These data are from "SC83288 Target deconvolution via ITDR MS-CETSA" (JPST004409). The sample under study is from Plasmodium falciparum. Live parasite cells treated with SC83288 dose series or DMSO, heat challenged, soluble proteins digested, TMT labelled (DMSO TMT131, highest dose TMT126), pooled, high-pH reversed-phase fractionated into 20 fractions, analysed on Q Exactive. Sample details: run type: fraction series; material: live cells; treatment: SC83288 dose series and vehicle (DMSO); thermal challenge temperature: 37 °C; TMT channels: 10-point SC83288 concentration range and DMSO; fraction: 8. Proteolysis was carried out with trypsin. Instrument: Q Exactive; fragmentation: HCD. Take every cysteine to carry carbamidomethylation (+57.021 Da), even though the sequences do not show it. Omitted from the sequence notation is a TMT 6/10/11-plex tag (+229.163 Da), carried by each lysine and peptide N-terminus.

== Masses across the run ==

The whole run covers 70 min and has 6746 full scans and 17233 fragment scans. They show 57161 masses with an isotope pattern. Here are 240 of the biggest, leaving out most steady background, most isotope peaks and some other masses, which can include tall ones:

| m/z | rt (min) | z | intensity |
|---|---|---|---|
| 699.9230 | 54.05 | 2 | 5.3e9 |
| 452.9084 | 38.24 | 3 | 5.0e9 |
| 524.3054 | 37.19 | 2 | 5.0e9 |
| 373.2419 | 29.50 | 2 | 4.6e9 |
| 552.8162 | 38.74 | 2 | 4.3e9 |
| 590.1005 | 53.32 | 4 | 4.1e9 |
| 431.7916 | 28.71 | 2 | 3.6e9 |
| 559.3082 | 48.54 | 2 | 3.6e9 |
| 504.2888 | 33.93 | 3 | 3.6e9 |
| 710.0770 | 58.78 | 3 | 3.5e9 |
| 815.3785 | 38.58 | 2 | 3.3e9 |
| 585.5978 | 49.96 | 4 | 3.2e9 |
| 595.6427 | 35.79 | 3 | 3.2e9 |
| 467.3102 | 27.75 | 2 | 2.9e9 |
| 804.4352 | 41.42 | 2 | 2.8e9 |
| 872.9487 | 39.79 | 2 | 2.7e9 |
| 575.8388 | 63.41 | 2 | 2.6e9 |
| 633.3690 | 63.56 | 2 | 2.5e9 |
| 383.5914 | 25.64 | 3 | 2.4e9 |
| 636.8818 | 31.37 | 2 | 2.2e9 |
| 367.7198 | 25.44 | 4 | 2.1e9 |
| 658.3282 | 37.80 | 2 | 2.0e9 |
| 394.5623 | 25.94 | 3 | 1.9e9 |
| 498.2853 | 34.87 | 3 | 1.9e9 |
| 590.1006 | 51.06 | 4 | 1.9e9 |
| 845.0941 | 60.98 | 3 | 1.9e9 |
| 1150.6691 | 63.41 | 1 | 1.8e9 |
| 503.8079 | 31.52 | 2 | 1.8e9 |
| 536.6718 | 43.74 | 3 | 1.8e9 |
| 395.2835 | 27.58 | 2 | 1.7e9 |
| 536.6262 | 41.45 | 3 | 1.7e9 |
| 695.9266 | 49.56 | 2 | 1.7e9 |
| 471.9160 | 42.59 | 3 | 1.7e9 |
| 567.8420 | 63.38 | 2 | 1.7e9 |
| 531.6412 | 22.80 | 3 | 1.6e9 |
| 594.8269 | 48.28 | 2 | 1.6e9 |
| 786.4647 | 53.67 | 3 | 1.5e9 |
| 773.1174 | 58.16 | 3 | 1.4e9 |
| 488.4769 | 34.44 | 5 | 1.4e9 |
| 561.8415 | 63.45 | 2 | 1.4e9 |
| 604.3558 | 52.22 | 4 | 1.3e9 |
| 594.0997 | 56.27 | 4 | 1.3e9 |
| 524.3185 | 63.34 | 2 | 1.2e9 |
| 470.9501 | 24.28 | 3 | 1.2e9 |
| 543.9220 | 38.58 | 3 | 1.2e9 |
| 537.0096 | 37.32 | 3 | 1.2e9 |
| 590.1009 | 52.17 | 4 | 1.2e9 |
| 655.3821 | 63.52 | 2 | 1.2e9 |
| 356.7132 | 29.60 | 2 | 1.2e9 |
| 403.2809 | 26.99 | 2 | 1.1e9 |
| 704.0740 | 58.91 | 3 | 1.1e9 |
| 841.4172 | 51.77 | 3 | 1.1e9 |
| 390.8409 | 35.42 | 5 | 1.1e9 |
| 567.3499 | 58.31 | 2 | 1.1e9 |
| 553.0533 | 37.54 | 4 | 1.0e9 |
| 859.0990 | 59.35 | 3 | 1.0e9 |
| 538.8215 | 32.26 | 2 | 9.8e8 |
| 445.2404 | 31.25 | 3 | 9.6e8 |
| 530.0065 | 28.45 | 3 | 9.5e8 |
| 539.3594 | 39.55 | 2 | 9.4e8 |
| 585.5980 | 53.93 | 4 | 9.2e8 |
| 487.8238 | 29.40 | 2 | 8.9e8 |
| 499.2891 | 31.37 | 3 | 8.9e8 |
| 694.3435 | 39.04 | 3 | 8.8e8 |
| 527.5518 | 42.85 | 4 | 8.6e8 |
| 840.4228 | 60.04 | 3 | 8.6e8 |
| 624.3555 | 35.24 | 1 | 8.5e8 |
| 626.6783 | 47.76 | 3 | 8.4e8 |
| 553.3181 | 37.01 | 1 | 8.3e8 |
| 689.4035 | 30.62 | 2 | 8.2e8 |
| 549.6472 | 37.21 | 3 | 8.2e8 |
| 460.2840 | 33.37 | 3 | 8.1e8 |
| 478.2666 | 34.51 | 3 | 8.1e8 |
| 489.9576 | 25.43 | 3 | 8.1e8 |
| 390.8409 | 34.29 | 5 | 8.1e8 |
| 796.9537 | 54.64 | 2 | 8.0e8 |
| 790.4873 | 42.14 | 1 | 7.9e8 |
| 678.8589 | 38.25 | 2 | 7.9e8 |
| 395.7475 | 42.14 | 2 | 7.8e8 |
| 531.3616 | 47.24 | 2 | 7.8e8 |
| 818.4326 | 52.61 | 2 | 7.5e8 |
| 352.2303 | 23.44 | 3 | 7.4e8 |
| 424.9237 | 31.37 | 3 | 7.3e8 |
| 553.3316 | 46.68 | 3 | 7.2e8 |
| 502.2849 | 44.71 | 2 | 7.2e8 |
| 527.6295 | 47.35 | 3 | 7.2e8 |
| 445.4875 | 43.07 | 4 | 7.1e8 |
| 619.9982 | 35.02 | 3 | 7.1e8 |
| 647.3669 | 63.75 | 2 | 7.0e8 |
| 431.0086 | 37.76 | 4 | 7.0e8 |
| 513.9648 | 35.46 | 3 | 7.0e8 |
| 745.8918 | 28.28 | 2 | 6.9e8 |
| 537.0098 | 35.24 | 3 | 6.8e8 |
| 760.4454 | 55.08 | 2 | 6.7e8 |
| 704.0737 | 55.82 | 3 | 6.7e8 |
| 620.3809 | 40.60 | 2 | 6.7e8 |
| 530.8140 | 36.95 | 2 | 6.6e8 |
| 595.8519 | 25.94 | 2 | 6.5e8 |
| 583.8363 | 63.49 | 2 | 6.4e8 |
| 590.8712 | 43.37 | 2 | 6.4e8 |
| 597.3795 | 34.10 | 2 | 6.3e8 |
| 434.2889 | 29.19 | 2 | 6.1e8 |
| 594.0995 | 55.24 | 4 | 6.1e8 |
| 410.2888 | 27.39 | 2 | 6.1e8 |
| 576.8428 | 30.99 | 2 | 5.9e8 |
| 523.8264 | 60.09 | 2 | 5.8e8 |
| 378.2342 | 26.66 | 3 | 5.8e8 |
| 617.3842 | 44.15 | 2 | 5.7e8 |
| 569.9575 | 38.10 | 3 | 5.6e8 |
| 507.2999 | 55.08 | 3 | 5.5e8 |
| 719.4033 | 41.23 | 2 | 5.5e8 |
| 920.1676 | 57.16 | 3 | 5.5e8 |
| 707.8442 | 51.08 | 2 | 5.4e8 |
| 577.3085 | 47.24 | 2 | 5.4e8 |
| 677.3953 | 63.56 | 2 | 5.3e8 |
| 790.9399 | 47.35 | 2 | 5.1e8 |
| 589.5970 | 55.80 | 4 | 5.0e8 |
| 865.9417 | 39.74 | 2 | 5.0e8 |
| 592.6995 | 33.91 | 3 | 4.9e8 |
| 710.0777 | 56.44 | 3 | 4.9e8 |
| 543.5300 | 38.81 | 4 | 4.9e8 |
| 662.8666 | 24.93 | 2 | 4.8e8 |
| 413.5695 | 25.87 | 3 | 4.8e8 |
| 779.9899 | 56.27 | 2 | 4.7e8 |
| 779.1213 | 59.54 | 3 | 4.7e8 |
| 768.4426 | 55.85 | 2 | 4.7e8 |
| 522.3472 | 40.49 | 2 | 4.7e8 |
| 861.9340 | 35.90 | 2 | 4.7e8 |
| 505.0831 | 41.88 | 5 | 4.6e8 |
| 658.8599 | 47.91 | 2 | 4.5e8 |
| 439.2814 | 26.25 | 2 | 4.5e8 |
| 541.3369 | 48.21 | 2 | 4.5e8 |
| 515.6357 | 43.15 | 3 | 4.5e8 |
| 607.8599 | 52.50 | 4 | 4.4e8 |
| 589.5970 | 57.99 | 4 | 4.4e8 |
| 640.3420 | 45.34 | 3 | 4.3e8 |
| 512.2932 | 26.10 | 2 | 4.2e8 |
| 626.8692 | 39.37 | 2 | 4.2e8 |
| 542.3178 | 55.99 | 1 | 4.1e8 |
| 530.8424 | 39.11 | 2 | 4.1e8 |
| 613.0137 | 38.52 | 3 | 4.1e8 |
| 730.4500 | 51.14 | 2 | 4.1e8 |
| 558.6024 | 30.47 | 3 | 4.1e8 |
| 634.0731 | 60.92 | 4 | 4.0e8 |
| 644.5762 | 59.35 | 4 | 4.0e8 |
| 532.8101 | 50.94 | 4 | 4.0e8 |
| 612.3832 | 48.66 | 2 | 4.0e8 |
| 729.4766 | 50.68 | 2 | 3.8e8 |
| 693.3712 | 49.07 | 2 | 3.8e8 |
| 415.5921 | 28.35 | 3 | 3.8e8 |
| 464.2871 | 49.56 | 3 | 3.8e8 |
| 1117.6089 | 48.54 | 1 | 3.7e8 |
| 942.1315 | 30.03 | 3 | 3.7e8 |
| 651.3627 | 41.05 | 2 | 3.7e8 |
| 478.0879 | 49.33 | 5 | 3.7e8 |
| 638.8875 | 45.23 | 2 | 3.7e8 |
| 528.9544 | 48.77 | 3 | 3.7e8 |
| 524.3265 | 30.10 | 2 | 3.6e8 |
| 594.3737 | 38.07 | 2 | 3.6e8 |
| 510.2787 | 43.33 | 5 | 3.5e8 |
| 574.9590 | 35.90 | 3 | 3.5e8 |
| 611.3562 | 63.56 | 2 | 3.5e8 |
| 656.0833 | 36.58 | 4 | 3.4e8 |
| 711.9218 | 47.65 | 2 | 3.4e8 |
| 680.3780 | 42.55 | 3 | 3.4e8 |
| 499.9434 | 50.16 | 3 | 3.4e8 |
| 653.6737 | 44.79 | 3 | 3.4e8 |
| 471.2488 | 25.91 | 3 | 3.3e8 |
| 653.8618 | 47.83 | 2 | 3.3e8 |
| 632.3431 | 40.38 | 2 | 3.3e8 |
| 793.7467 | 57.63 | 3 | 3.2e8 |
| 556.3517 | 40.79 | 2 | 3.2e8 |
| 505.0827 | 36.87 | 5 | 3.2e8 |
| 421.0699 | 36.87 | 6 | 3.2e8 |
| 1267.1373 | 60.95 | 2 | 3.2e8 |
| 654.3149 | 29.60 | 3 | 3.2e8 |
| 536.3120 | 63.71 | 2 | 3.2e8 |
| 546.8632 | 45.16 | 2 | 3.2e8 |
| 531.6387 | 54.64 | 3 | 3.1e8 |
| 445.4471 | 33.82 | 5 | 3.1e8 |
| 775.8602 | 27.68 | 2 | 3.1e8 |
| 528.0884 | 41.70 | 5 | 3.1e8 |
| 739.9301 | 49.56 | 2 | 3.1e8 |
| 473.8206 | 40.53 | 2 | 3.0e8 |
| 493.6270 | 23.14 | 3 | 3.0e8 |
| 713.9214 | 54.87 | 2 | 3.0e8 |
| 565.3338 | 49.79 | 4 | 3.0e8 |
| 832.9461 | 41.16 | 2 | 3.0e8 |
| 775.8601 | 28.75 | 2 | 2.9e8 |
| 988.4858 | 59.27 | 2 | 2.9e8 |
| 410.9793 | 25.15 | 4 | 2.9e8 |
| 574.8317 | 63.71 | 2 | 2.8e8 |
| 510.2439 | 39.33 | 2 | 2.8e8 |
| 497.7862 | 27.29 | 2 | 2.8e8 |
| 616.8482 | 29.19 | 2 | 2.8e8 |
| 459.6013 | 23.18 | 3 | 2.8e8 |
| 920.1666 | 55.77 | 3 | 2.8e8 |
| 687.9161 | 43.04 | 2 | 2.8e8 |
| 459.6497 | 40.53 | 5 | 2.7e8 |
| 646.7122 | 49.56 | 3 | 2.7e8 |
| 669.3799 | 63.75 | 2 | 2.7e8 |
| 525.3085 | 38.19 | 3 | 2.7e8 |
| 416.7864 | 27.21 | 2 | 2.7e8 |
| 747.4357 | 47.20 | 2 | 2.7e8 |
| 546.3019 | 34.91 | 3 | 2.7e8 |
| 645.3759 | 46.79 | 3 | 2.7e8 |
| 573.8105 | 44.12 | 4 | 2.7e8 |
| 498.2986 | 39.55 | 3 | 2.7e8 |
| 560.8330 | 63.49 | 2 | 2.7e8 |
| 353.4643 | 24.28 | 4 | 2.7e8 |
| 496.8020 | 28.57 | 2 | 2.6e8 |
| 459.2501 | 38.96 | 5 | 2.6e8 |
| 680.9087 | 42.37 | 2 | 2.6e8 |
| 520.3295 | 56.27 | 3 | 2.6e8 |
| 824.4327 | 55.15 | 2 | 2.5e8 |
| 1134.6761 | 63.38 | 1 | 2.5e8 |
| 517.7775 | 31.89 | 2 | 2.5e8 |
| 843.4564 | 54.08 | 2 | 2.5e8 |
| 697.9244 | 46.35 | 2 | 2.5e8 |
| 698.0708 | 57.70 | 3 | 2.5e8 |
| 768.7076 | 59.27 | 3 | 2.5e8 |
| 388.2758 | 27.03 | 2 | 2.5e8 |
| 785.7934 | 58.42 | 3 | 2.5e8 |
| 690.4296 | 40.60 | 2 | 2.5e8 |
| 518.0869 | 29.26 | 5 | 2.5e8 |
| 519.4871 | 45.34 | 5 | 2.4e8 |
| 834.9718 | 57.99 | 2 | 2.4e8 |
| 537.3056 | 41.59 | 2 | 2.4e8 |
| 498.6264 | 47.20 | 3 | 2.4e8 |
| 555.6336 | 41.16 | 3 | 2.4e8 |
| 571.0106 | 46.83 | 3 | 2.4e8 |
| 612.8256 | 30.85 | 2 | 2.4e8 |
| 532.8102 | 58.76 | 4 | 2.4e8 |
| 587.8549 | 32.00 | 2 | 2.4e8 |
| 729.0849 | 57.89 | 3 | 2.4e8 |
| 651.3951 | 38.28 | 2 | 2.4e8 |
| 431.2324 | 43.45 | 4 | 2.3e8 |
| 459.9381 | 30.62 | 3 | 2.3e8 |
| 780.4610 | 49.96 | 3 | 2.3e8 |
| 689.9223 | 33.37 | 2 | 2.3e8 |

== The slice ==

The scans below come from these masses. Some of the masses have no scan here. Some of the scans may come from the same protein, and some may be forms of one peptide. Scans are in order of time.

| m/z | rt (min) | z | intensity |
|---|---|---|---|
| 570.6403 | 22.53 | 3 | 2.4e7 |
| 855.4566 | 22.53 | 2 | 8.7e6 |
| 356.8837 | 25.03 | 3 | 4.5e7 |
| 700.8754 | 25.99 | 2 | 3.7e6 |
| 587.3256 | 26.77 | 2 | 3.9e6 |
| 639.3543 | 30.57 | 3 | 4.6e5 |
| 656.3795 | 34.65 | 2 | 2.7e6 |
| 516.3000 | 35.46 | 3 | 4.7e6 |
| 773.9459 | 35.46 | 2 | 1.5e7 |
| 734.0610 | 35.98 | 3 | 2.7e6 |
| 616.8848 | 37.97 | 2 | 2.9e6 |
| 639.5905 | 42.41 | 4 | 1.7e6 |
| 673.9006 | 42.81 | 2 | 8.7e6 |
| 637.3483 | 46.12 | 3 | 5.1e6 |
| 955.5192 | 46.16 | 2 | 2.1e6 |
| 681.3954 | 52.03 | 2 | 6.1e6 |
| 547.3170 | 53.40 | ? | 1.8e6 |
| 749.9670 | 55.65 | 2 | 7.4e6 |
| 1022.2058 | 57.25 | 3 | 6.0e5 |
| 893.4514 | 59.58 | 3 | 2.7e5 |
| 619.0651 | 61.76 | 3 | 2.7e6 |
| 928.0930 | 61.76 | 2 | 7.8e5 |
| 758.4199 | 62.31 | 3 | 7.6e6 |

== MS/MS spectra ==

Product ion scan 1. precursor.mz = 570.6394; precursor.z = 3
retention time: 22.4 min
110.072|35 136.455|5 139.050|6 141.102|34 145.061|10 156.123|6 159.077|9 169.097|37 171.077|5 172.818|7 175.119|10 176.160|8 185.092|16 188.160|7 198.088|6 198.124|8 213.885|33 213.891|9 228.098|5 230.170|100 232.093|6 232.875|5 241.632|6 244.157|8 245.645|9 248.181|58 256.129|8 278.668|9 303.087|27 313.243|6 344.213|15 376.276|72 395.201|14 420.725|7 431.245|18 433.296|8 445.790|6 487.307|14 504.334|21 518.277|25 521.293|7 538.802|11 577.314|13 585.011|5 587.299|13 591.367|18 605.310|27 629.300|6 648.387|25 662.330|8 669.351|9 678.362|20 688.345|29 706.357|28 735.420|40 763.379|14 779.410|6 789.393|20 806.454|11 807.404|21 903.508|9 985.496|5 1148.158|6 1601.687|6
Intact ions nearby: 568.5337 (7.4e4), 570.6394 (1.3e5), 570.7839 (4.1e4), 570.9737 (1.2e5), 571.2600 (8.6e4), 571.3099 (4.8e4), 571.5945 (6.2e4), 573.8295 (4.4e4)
Peak annotations:
intact tag 230.170
SGS internal 232.093
y2-NH3(2+) 244.157
PAS internal 256.129
b1 344.213
y1 376.276
b2 431.245
y2-NH3 487.307
y2 504.334
b3 518.277
a4 577.314
b4-H2O 587.299
y3 591.367
b4 605.310
y4 648.387
a5 678.362
b5-H2O 688.345
b5 706.357
y5 735.420
a6 779.410
b6-H2O 789.393
y6 806.454
b6 807.404
y7 903.508
Proposed peptides:
1) NSSSTTPASGSQK (0.99)
Protein: Putative papain-like cysteine prorease (Pfa_SERA3, A0A0E4B246)

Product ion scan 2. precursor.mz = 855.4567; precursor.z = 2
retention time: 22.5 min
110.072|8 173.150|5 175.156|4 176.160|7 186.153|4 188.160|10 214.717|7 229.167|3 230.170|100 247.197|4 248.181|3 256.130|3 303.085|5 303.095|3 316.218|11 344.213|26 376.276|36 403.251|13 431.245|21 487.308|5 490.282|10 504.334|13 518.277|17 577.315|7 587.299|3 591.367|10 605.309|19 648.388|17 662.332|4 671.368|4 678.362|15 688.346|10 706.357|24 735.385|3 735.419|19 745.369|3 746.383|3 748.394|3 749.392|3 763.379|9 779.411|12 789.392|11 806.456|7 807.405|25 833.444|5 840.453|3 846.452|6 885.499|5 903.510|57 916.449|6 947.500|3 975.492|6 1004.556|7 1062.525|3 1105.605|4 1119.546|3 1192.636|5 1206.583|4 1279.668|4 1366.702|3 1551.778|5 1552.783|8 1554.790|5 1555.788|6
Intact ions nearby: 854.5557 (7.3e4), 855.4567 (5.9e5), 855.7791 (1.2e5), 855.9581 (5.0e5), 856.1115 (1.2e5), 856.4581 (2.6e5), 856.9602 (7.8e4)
The same neutral mass as scan 1, at another charge and at about the same time. The peaks in common include that scan's b6, y1, y2, y3, y4, y5, y6 and y7.
Peak annotations:
intact tag 230.170
PAS internal 256.130
a1 316.218
b1 344.213
y1 376.276
a2 403.251
b2 431.245
y2-NH3 487.308
a3 490.282
y2 504.334
b3 518.277
a4 577.315
b4-H2O 587.299
y3 591.367
b4 605.309
y4 648.388
a5 678.362
b5-H2O 688.346
b5 706.357
y5 735.419
a6 779.411
b6-H2O 789.392
y6 806.456
b6 807.405
precursor-H2O(2+) 846.452
y7-H2O 885.499
y7 903.510
a8 947.500
b8 975.492
y8 1004.556
b9 1062.525
y9 1105.605
b10 1119.546
y10 1192.636
b11 1206.583
y11 1279.668
y12 1366.702
Proposed peptides:
1) NSSSTTPASGSQK (0.99)
Protein: Putative papain-like cysteine prorease (Pfa_SERA3, A0A0E4B246)

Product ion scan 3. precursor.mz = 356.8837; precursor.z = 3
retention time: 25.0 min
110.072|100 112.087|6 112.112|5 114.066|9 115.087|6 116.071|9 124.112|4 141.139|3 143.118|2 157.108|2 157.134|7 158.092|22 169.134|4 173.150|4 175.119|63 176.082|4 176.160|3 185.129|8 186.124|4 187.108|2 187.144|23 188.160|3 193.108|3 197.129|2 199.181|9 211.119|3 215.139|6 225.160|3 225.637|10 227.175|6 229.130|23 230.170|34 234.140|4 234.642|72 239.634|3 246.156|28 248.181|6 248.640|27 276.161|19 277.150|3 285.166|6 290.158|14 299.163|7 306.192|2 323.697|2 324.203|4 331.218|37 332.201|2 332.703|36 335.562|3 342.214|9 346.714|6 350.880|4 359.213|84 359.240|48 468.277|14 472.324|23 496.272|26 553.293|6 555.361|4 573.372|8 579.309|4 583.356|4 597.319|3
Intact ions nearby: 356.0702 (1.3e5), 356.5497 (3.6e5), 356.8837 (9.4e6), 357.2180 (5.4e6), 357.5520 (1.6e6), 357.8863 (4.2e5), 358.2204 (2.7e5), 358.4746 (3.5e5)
Peak annotations:
immonium H 110.072
immonium R-NH3 112.087
y1-H2O 157.108
LA-CO internal 157.134
y1-NH3 158.092
y1 175.119
LA internal 185.129
TL-CO internal 187.144
TL-H2O internal 197.129
LL-CO internal 199.181
TL internal 215.139
LL internal 227.175
y2-NH3 229.130
intact tag 230.170
b2-H2O(2+) 239.634
y2 246.156
b2(2+) 248.640
b3-H2O(2+) 290.158
b3(2+) 299.163
a1 331.218
y3-NH3 342.214
y6-H2O(2+) 346.714
precursor-H2O(3+) 350.880
b1 359.213
y3 359.240
a2 468.277
y4 472.324
b2 496.272
y5-H2O 555.361
y5 573.372
b3-H2O 579.309
b3 597.319
Proposed peptides:
1) EHTLLAR (0.98)
Protein: Translation elongation factor EF-1, subunit alpha, putative (PF3D7_1123400, Q8IIC9)

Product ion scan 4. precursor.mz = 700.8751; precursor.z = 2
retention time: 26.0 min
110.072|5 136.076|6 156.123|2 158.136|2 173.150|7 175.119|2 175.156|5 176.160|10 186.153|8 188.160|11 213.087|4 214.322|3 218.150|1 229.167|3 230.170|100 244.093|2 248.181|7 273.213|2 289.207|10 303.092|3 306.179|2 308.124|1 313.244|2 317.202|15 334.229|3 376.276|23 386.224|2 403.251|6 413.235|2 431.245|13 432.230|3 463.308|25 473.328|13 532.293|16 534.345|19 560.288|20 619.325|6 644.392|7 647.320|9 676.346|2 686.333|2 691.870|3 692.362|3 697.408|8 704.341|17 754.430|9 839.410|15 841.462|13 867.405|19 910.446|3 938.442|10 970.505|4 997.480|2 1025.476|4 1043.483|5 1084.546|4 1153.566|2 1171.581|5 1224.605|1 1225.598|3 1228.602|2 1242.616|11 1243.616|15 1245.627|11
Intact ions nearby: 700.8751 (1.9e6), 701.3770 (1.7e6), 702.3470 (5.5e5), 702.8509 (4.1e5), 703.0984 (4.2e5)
Peak annotations:
immonium Y 136.076
intact tag 230.170
NE internal 244.093
a1 289.207
SGY internal 308.124
b1 317.202
y1 376.276
a2 403.251
b2-H2O 413.235
b2 431.245
y2 463.308
a3 532.293
y3 534.345
b3 560.288
a4 619.325
b4 647.320
a5 676.346
b5-H2O 686.333
precursor-H2O(2+) 691.870
precursor-NH3(2+) 692.362
y4 697.408
b5 704.341
y5 754.430
a6 839.410
y6 841.462
b6 867.405
a7 910.446
b7 938.442
y7 970.505
a8 997.480
b8 1025.476
y8 1084.546
Proposed peptides:
1) SNESGYASK (0.99)
Protein: Rhoptry neck protein 2 (ron2, B9A597)

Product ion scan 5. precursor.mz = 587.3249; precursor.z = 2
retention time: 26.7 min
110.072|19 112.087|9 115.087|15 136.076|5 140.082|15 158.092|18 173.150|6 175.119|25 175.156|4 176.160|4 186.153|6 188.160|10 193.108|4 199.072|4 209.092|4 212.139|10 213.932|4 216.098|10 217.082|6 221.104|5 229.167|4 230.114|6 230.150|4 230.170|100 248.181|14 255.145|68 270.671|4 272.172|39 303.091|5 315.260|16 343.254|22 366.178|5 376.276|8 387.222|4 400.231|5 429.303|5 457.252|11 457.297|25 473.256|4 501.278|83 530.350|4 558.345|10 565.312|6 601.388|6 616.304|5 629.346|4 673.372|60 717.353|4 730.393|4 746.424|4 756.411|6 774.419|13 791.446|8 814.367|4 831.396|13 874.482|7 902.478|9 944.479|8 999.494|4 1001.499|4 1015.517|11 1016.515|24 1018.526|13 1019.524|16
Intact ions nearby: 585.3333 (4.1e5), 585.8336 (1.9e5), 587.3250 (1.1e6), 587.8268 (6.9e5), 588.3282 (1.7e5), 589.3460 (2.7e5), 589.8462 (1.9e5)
Peak annotations:
immonium R-NH3 112.087
y1-NH3 158.092
y1 175.119
TN(+0.98)-H2O internal 199.072
NT internal 216.098
TN(+0.98) internal 217.082
TQ internal 230.114
intact tag 230.170
y2-NH3 255.145
y2 272.172
a1 315.260
b1 343.254
y3 400.231
a2 429.303
b2 457.297
y4 501.278
a3 530.350
b3 558.345
y5 616.304
b4 673.372
y6 717.353
a5 746.424
b5-H2O 756.411
b5 774.419
y7-NH3 814.367
y7 831.396
a6 874.482
b6 902.478
Proposed peptides:
1) LNTN(+0.98)TQPR (0.99)
Protein: Proteasome subunit beta (PF3D7_1328100, Q8I6T3)

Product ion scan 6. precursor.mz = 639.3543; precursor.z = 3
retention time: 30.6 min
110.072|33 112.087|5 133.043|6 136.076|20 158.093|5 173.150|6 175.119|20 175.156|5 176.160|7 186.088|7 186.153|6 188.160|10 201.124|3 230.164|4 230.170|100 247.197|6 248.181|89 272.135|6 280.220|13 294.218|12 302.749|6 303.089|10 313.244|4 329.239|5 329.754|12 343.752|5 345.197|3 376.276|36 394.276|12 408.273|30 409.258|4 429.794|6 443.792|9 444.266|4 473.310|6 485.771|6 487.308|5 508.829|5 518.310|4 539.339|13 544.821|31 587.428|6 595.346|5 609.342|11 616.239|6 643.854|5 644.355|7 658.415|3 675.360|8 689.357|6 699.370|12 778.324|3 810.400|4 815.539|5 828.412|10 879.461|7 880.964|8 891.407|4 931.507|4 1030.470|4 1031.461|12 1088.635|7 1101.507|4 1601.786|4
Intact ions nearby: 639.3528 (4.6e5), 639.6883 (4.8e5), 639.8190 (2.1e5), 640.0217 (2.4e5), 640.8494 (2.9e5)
Peak annotations:
immonium C(cam) 133.043
immonium Y 136.076
intact tag 230.170
b1(2+) 294.218
b2(2+) 343.752
y1 376.276
b3(2+) 408.273
b4(2+) 443.792
b5(2+) 487.308
y2 539.339
b6(2+) 544.821
b1 587.428
b7(2+) 609.342
b8(2+) 689.357
y3 699.370
y4-H2O 810.400
b3 815.539
y4 828.412
y6 1030.470
b6 1088.635
y7 1101.507
Proposed peptides:
1) KVEASDECYK (0.99)
Protein: Putative papain-like cysteine prorease (Pfa_SERA3, A0A0E4B246)

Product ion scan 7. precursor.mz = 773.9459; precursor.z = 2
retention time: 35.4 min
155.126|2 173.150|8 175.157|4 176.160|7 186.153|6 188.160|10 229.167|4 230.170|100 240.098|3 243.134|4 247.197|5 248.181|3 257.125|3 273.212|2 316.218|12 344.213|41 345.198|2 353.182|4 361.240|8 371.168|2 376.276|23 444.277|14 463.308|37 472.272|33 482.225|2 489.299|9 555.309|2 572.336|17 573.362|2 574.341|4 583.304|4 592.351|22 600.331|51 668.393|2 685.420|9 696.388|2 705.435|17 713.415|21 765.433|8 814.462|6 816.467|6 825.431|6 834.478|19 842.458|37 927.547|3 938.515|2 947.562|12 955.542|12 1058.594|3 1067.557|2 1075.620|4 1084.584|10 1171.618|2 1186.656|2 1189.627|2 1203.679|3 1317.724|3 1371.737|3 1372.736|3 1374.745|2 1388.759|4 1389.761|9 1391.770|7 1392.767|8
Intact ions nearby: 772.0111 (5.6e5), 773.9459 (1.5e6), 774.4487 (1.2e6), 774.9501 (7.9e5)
Peak annotations:
intact tag 230.170
IE internal 243.134
QQ internal 257.125
a1 316.218
b1 344.213
y1 376.276
a2 444.277
y2 463.308
b2 472.272
a3 572.336
y3-H2O 574.341
b3-NH3 583.304
y3 592.351
b3 600.331
a4 685.420
b4-NH3 696.388
y4 705.435
b4 713.415
precursor-NH3(2+) 765.433
a5 814.462
y5-H2O 816.467
b5-NH3 825.431
y5 834.478
b5 842.458
a6 927.547
b6-NH3 938.515
y6 947.562
b6 955.542
y7-NH3 1058.594
b7-NH3 1067.557
y7 1075.620
b7 1084.584
b8 1171.618
y8-NH3 1186.656
y8 1203.679
Proposed peptides:
1) NQQIEIESK (0.99)
Protein: PFC0270w protein (PFC0270w, Q689C6)

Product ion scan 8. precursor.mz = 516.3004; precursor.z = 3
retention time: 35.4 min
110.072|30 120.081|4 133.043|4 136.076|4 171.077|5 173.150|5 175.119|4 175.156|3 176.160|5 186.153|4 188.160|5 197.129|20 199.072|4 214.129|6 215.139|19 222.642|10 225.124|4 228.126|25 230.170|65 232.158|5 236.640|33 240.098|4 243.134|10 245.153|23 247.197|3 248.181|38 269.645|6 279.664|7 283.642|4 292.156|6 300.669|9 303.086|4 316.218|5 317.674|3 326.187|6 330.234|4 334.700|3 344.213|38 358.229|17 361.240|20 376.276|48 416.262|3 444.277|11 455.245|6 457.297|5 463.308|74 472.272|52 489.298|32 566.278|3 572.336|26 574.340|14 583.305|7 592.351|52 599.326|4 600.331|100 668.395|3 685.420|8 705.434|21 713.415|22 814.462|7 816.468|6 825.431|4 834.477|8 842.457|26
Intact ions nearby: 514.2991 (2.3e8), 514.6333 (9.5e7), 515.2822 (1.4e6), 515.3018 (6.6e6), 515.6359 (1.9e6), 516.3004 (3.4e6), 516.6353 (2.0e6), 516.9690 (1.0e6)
Same neutral mass as scan 7, in a different charge state and at about the same time. The peaks in common include scan 7's b3, b4, b5, y1, y2, y3, y4 and y5.
Peak annotations:
IE-CO internal 215.139
IE-H2O internal 225.124
intact tag 230.170
y2(2+) 232.158
IE internal 243.134
a1 316.218
b1 344.213
y1 376.276
a2 444.277
b2-NH3 455.245
y2 463.308
b2 472.272
a3 572.336
y3-H2O 574.340
b3-NH3 583.305
y3 592.351
b3 600.331
a4 685.420
y4 705.434
b4 713.415
a5 814.462
y5-H2O 816.468
b5-NH3 825.431
y5 834.477
b5 842.457
Proposed peptides:
1) NQQIEIESK (0.99)
Protein: PFC0270w protein (PFC0270w, Q689C6)

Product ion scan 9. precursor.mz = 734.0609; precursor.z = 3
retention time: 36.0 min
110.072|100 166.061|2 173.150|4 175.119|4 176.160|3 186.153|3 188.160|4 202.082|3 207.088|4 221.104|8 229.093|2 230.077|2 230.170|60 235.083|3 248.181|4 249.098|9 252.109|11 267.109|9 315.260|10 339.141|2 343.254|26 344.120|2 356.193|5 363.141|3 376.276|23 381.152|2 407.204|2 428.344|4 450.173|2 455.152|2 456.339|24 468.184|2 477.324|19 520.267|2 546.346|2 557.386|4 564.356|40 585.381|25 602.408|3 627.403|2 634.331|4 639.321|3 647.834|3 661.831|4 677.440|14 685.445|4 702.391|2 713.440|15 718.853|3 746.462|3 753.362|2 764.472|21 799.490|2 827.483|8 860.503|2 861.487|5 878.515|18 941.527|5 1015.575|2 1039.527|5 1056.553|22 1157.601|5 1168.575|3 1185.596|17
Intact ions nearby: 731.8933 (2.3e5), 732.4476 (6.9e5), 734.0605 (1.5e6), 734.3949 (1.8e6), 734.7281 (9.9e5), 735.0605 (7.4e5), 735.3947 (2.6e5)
Peak annotations:
immonium H 110.072
NS internal 202.082
NN internal 229.093
ND internal 230.077
intact tag 230.170
EH-H2O internal 249.098
HN internal 252.109
EH internal 267.109
a1 315.260
HNS internal 339.141
b1 343.254
NND internal 344.120
EHN-H2O internal 363.141
y1 376.276
EHN internal 381.152
a2 428.344
b2 456.339
EHNS internal 468.184
y2 477.324
y3-H2O 546.346
a3 557.386
y3 564.356
b3 585.381
b9(2+) 661.831
y4 677.440
a4 685.445
b4 713.440
b10(2+) 718.853
y5-H2O 746.462
b11-H2O(2+) 753.362
y5 764.472
a5 799.490
b5 827.483
y6-H2O 860.503
y6-NH3 861.487
y6 878.515
b6 941.527
y7 1015.575
b7-NH3 1039.527
b7 1056.553
a8 1157.601
b8-NH3 1168.575
b8 1185.596
Proposed peptides:
1) LLEQNNDEHNSLSTK (0.99)
Protein: Putative papain-like cysteine prorease (Pfa_SERA3, A0A0E4B246)

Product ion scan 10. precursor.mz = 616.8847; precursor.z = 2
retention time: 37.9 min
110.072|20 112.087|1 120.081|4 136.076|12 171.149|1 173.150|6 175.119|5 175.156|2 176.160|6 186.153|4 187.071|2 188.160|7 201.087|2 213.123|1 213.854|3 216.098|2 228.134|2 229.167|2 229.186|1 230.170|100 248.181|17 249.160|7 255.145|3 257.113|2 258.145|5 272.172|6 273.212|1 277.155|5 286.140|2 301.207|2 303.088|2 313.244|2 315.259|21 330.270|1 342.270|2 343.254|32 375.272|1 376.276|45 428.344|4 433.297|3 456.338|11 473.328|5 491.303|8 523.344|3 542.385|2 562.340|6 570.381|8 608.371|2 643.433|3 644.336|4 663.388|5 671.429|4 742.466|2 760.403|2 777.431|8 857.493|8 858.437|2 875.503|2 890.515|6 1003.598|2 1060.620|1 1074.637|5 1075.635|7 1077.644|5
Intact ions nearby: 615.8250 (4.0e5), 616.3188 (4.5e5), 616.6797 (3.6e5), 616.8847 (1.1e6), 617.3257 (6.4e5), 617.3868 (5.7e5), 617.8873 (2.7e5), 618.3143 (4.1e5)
Peak annotations:
intact tag 230.170
a1 315.259
b1 343.254
y1 376.276
a2 428.344
b2 456.338
y2 491.303
a3 542.385
y3 562.340
b3 570.381
precursor-NH3(2+) 608.371
a4 643.433
y4 663.388
b4 671.429
b5 742.466
y5-NH3 760.403
y5 777.431
b6 857.493
y6 890.515
Proposed peptides:
1) LINTADK (0.90)
Protein: Nuclear polyadenylated RNA-binding protein NAB2, putative (PF3D7_0623100, C6KT67)

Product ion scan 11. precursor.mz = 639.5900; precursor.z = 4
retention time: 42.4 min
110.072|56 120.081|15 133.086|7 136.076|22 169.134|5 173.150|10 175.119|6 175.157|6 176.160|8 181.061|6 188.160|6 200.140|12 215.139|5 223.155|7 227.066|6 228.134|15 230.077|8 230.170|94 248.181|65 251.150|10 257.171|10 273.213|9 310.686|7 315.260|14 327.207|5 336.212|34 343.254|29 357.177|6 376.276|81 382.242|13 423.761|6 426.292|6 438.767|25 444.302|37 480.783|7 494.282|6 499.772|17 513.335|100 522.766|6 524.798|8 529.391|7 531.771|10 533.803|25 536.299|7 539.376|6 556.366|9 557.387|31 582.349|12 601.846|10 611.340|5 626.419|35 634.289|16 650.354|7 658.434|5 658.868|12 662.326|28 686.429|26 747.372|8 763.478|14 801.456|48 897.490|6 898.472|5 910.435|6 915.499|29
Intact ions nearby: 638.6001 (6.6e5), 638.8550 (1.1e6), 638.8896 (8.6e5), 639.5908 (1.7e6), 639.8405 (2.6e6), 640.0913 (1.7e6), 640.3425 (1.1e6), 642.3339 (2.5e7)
Peak annotations:
immonium H 110.072
IN-CO internal 200.140
TL internal 215.139
HL-CO internal 223.155
IN internal 228.134
DN internal 230.077
intact tag 230.170
HL internal 251.150
y2(2+) 257.171
a1 315.260
b1 343.254
NLE internal 357.177
y1 376.276
y4(2+) 382.242
b2-H2O 426.292
b2 444.302
y2 513.335
a3 529.391
b3-H2O 539.376
b3 557.387
y3 626.419
a4 658.434
b4 686.429
y4 763.478
b5 801.456
b6-H2O 897.490
b6-NH3 898.472
b6 915.499
Proposed peptides:
1) LTLEDNM(+15.99)INLENM(+15.99)HLHK (0.99)
Protein: Vacuolar-sorting protein SNF7, putative (PF3D7_1243500, A0A144A0N0)

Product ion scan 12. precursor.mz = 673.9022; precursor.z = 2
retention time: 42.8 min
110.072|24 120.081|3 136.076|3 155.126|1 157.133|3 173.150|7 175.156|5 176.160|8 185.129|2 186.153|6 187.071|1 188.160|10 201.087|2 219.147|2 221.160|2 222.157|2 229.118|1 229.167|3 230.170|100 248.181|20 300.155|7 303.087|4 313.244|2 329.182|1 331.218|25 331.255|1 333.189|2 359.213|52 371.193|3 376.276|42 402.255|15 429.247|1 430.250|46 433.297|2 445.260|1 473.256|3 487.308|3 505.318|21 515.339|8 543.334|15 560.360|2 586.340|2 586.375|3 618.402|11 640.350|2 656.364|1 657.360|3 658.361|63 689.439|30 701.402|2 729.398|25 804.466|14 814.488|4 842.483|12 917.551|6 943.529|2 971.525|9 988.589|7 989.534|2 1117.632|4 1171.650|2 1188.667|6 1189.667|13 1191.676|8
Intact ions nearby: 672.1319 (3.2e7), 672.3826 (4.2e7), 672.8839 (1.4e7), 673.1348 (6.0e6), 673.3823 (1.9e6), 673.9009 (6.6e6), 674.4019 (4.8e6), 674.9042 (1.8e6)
Peak annotations:
AI-CO internal 157.133
AI internal 185.129
DA internal 187.071
ID internal 229.118
intact tag 230.170
AID internal 300.155
a1 331.218
b1 359.213
AIDA internal 371.193
y1 376.276
a2 402.255
b2 430.250
y2-H2O 487.308
y2 505.318
a3 515.339
b3 543.334
y3 618.402
b4-H2O 640.350
b4 658.361
y4 689.439
a5 701.402
b5 729.398
y5 804.466
a6 814.488
b6 842.483
y6 917.551
a7 943.529
b7 971.525
y7 988.589
Proposed peptides:
1) EAIDALEK (0.99)
Protein: Vacuolar-sorting protein SNF7, putative (PF3D7_1243500, A0A144A0N0)

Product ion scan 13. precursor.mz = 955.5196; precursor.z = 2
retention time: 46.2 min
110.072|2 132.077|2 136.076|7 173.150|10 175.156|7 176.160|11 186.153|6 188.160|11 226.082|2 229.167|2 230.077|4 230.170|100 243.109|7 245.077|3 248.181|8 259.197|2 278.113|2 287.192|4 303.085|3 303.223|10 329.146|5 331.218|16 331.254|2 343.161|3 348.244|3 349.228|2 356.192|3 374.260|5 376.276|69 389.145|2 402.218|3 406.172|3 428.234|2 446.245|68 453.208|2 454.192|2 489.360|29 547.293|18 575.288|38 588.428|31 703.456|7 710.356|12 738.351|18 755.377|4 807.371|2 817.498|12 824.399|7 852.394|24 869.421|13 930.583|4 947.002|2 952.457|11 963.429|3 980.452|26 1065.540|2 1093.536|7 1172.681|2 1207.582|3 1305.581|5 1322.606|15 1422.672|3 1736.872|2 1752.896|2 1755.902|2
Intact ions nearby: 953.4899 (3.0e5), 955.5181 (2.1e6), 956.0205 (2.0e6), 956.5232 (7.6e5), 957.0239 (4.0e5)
Peak annotations:
immonium Y 136.076
ND internal 230.077
intact tag 230.170
NQ internal 243.109
DE internal 245.077
YN internal 278.113
a1 303.223
NDV internal 329.146
b1 331.218
IND internal 343.161
NQI internal 356.192
y1 376.276
YNQ internal 406.172
b2-H2O 428.234
b2 446.245
y2 489.360
a3 547.293
b3 575.288
y3 588.428
y4 703.456
a4 710.356
b4 738.351
y5 817.498
a5 824.399
b5 852.394
y6 930.583
precursor-NH3(2+) 947.002
a6 952.457
b6-NH3 963.429
b6 980.452
a7 1065.540
b7 1093.536
y8 1172.681
b8 1207.582
b9-NH3 1305.581
b9 1322.606
Proposed peptides:
1) TDEYNQINDVIK (0.99)
Protein: PFC0270w protein (PFC0270w, Q689C6)

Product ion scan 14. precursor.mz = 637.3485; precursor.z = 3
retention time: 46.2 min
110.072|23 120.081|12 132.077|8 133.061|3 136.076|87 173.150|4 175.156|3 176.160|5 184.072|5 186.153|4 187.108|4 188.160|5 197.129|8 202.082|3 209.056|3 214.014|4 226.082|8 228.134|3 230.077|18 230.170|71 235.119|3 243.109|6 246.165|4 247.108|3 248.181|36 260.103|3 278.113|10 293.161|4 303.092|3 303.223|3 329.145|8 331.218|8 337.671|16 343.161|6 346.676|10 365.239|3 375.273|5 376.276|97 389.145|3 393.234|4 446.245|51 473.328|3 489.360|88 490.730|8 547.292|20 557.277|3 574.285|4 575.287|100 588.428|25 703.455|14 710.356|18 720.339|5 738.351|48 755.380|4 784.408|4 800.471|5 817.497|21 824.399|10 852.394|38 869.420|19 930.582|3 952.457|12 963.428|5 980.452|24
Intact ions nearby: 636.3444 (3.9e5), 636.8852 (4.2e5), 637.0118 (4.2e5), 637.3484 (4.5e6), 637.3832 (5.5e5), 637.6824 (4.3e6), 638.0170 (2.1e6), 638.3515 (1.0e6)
The same neutral mass as scan 13, in a different charge state and at about the same time. Recurring here: scan 13's b5, b6, y1, y2, y3, y4, y5 and y6.
Peak annotations:
immonium Y 136.076
ND-CO internal 202.082
IN internal 228.134
ND internal 230.077
intact tag 230.170
NQ internal 243.109
YN internal 278.113
a1 303.223
NDV internal 329.145
b1 331.218
IND internal 343.161
y1 376.276
b2 446.245
y2 489.360
a3 547.292
b3-H2O 557.277
b3 575.287
y3 588.428
y4 703.455
a4 710.356
b4-H2O 720.339
b4 738.351
y5-NH3 800.471
y5 817.497
a5 824.399
b5 852.394
y6 930.582
a6 952.457
b6-NH3 963.428
b6 980.452
Proposed peptides:
1) TDEYNQINDVIK (0.99)
Protein: PFC0270w protein (PFC0270w, Q689C6)

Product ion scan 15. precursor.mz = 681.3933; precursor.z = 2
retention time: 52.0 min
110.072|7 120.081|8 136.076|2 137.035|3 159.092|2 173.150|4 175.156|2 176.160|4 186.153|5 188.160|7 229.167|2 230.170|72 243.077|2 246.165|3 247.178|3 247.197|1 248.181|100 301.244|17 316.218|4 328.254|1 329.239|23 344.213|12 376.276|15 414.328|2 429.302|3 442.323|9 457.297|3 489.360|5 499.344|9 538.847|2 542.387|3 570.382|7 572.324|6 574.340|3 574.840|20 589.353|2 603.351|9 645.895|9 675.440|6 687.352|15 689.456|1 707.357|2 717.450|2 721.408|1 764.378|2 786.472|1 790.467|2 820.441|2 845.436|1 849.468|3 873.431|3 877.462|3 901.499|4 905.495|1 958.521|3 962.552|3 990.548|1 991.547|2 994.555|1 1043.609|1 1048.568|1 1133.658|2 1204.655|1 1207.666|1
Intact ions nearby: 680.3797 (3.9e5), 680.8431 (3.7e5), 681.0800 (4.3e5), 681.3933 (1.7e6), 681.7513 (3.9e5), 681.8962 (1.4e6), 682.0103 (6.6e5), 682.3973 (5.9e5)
Peak annotations:
immonium W 159.092
intact tag 230.170
a1 316.218
b1 344.213
y1 376.276
a2 429.302
b2 457.297
y2 489.360
b3 572.324
y3 675.440
b4 687.352
y4 790.467
a5 845.436
b5 873.431
y5 905.495
Proposed peptides:
1) NIDDWLK (0.99)
Protein: Putative papain-like cysteine prorease (Pfa_SERA3, A0A0E4B246)

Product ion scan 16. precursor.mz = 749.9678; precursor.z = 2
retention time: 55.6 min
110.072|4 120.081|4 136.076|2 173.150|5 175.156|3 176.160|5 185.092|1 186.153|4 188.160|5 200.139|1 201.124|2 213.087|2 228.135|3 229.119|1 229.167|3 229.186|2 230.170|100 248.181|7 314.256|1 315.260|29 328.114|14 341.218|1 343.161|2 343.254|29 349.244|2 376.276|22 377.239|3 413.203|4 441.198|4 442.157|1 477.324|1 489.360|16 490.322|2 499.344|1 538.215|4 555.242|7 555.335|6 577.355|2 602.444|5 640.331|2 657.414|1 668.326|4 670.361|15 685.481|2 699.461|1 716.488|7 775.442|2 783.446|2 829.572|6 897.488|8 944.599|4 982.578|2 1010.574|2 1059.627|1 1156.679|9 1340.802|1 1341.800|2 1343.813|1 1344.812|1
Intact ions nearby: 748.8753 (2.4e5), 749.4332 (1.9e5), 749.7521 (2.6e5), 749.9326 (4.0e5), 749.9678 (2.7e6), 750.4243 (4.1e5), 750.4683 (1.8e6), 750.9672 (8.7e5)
Peak annotations:
PD-CO internal 185.092
IN-CO internal 200.139
DI-CO internal 201.124
PD internal 213.087
IN internal 228.135
DI internal 229.119
intact tag 230.170
a1 315.260
PDD internal 328.114
INI internal 341.218
DIN internal 343.161
b1 343.254
y1 376.276
PDDI internal 441.198
y2 489.360
PDDIN internal 555.242
b3 555.335
y3 602.444
PDDINI internal 668.326
b4 670.361
y4-NH3 699.461
y4 716.488
b5 783.446
y5 829.572
b6 897.488
y6 944.599
a7 982.578
b7 1010.574
y7 1059.627
y8 1156.679
Proposed peptides:
1) LPDDINILK (0.99)
Protein: Uncharacterized protein (PF3D7_0719000, Q8IBR1)

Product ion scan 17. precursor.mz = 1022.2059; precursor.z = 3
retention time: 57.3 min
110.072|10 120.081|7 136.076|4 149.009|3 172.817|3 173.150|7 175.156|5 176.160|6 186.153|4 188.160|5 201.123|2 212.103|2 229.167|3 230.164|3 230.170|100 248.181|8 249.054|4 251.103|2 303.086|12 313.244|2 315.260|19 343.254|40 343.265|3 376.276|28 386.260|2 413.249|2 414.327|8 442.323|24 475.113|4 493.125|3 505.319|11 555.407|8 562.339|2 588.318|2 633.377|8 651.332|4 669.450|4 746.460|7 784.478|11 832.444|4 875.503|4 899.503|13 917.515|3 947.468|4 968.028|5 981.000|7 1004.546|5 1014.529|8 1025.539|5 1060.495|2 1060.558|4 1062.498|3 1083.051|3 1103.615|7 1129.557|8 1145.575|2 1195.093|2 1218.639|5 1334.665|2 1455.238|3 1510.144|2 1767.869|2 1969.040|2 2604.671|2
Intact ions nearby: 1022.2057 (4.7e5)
Peak annotations:
intact tag 230.170
a1 315.260
b1 343.254
y1 376.276
a2 414.327
b2 442.323
y2 505.319
b3 555.407
KDD internal 588.318
y3 633.377
b4 669.450
y4 746.460
b5 784.478
y5 875.503
b6 899.503
y12(2+) 968.028
b13(2+) 981.000
y6 1004.546
b7 1014.529
y13(2+) 1025.539
y14(2+) 1083.051
y7 1103.615
b8 1129.557
y8 1218.639
Proposed peptides:
1) LVLNDDN(+0.98)DIMKDDVEELQEK as its M+1 isotope (0.90)
Protein: Translation elongation factor EF-1, subunit alpha, putative (PF3D7_1123400, Q8IIC9)

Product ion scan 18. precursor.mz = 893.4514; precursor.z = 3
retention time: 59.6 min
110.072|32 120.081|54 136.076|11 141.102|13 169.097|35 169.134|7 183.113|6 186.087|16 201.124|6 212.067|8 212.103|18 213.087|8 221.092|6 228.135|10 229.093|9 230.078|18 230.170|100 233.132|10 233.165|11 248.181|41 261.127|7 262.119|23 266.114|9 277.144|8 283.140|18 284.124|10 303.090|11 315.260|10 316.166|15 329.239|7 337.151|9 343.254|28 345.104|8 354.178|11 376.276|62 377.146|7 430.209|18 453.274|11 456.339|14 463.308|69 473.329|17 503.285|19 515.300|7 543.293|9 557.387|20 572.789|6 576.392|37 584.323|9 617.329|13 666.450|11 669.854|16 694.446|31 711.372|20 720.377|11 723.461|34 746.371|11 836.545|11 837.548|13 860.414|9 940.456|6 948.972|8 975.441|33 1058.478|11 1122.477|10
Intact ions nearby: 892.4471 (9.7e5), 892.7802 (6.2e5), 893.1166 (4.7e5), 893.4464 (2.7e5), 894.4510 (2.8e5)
Peak annotations:
immonium F 120.081
intact tag 230.170
a1 315.260
b1 343.254
y1 376.276
DNF internal 377.146
y2 463.308
b2 503.285
y3 576.392
b3 617.329
y4 723.461
b4 746.371
y5 836.545
y5 iso1 837.548
b5 860.414
b6 975.441
b7-CH4SO 1058.478
b7 1122.477
Proposed peptides:
1) LCNENDM(+15.99)INNDNFLFLSK as its M+3 isotope (0.98)
Protein: Serine/threonine-protein phosphatase 2A activator (PF3D7_1430100, Q8ILG3)

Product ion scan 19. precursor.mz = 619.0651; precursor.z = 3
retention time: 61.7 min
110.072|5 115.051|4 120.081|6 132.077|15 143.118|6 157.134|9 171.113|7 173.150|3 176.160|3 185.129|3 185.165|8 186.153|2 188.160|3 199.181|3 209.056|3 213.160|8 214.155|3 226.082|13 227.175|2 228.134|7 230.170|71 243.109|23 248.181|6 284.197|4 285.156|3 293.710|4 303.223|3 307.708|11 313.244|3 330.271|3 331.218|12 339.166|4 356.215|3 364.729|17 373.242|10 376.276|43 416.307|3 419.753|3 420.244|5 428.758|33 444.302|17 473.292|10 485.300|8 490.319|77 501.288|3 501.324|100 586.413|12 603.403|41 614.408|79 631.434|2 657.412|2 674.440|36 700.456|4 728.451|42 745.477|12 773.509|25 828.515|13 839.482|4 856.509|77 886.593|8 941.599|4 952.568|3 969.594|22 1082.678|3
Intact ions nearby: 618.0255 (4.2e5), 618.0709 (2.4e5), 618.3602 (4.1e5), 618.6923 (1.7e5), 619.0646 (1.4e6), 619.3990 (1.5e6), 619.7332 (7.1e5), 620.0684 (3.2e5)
Peak annotations:
LG-CO internal 143.118
AI-CO internal 157.134
LG internal 171.113
AI internal 185.129
IV-CO internal 185.165
LI-CO internal 199.181
IV internal 213.160
LI internal 227.175
IN internal 228.134
intact tag 230.170
NQ internal 243.109
LGI internal 284.197
GIN internal 285.156
a1 303.223
b1 331.218
y1 376.276
a2 416.307
b2 444.302
y2-NH3 473.292
y2 490.319
b3 501.324
a4 586.413
y3 603.403
b4 614.408
y4-NH3 657.412
y4 674.440
a5 700.456
b5 728.451
y5 773.509
a6 828.515
b6-NH3 839.482
b6 856.509
y6 886.593
a7 941.599
b7-NH3 952.568
b7 969.594
b8 1082.678
Proposed peptides:
1) TLGINQLIVAINK (0.99)
Protein: Translation elongation factor EF-1, subunit alpha, putative (PF3D7_1123400, Q8IIC9)

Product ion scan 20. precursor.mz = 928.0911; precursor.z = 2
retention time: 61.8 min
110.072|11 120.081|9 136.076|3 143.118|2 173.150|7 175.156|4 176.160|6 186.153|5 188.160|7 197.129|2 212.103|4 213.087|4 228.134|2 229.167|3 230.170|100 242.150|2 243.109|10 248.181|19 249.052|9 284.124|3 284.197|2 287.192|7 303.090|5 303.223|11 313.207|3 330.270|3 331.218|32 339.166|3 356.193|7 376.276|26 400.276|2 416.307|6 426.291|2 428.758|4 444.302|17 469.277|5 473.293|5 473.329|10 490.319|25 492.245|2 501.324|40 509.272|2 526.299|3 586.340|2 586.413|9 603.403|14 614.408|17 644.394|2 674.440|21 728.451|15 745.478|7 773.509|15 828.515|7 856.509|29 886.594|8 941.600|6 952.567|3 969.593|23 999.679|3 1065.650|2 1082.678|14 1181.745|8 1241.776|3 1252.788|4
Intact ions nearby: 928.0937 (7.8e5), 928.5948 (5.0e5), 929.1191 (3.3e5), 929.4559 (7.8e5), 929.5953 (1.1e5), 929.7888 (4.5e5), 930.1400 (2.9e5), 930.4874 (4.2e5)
The same neutral mass as scan 19, at another charge and at about the same time. Shared peaks include that scan's b7, b8, y1, y2, y3, y4, y5 and y6.
Peak annotations:
IN internal 228.134
intact tag 230.170
QL internal 242.150
NQ internal 243.109
LGI internal 284.197
a1 303.223
b1 331.218
INQ internal 356.193
y1 376.276
a2 416.307
b2-H2O 426.291
b2 444.302
INQL internal 469.277
y2-NH3 473.293
a3 473.329
y2 490.319
b3 501.324
a4 586.413
y3 603.403
b4 614.408
y4 674.440
b5 728.451
y5 773.509
a6 828.515
b6 856.509
y6 886.594
a7 941.600
b7-NH3 952.567
b7 969.593
y7 999.679
b8-NH3 1065.650
b8 1082.678
b9 1181.745
y9 1241.776
b10 1252.788
Proposed peptides:
1) TLGINQLIVAINK (0.99)
Protein: Translation elongation factor EF-1, subunit alpha, putative (PF3D7_1123400, Q8IIC9)

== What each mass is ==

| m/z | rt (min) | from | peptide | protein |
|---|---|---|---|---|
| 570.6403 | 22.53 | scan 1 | NSSSTTPASGSQK | Putative papain-like cysteine prorease (A0A0E4B246) |
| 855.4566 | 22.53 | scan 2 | NSSSTTPASGSQK | Putative papain-like cysteine prorease (A0A0E4B246) |
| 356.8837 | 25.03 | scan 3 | EHTLLAR | Translation elongation factor EF-1, subunit alpha, putative (Q8IIC9) |
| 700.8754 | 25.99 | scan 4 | SNESGYASK | ron2 |
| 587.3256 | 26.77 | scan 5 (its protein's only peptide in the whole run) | LNTN(+0.98)TQPR | Proteasome subunit beta (Q8I6T3) (rests on one peptide) |
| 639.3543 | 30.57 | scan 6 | KVEASDECYK | Putative papain-like cysteine prorease (A0A0E4B246) |
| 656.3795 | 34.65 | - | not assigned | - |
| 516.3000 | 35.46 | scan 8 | NQQIEIESK | PFC0270w protein (Q689C6) |
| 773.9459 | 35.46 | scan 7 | NQQIEIESK | PFC0270w protein (Q689C6) |
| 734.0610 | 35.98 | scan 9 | LLEQNNDEHNSLSTK | Putative papain-like cysteine prorease (A0A0E4B246) |
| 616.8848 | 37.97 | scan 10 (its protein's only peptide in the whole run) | LINTADK | Nuclear polyadenylated RNA-binding protein NAB2, putative (C6KT67) (rests on one peptide) |
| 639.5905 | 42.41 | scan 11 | LTLEDNM(+15.99)INLENM(+15.99)HLHK | Vacuolar-sorting protein SNF7, putative (A0A144A0N0) |
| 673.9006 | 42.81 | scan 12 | EAIDALEK | Vacuolar-sorting protein SNF7, putative (A0A144A0N0) |
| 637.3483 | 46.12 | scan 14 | TDEYNQINDVIK | PFC0270w protein (Q689C6) |
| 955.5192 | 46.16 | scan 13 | TDEYNQINDVIK | PFC0270w protein (Q689C6) |
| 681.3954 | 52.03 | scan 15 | NIDDWLK | Putative papain-like cysteine prorease (A0A0E4B246) |
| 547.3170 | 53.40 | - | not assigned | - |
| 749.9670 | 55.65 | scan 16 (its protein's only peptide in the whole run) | LPDDINILK | Uncharacterized protein (Q8IBR1) (rests on one peptide) |
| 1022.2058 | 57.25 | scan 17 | LVLNDDN(+0.98)DIMKDDVEELQEK as its M+1 isotope | Translation elongation factor EF-1, subunit alpha, putative (Q8IIC9) |
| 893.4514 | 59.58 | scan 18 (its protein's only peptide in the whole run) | LCNENDM(+15.99)INNDNFLFLSK as its M+3 isotope | Serine/threonine-protein phosphatase 2A activator (Q8ILG3) (rests on one peptide) |
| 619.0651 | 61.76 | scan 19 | TLGINQLIVAINK | Translation elongation factor EF-1, subunit alpha, putative (Q8IIC9) |
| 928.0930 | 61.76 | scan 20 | TLGINQLIVAINK | Translation elongation factor EF-1, subunit alpha, putative (Q8IIC9) |
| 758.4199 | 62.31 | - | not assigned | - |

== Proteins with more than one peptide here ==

- Scans 1, 2, 6, 9 and 15: 4 peptides of Putative papain-like cysteine prorease (Pfa_SERA3, A0A0E4B246). These scans cover residues 38-50, 294-303, 439-445 and 630-644 of its 930 residues.
- Scans 3, 17, 19 and 20: 3 peptides of Translation elongation factor EF-1, subunit alpha, putative (PF3D7_1123400, Q8IIC9). These scans cover residues 84-103 and 247-266 of its 555 residues.
- Scans 7, 8, 13 and 14: 2 peptides of PFC0270w protein (PFC0270w, Q689C6). These scans cover residues 279-287 and 317-328 of its 349 residues.
- Scans 11 and 12: 2 peptides of Vacuolar-sorting protein SNF7, putative (PF3D7_1243500, A0A144A0N0). These scans cover residues 34-41 and 91-107 of its 226 residues.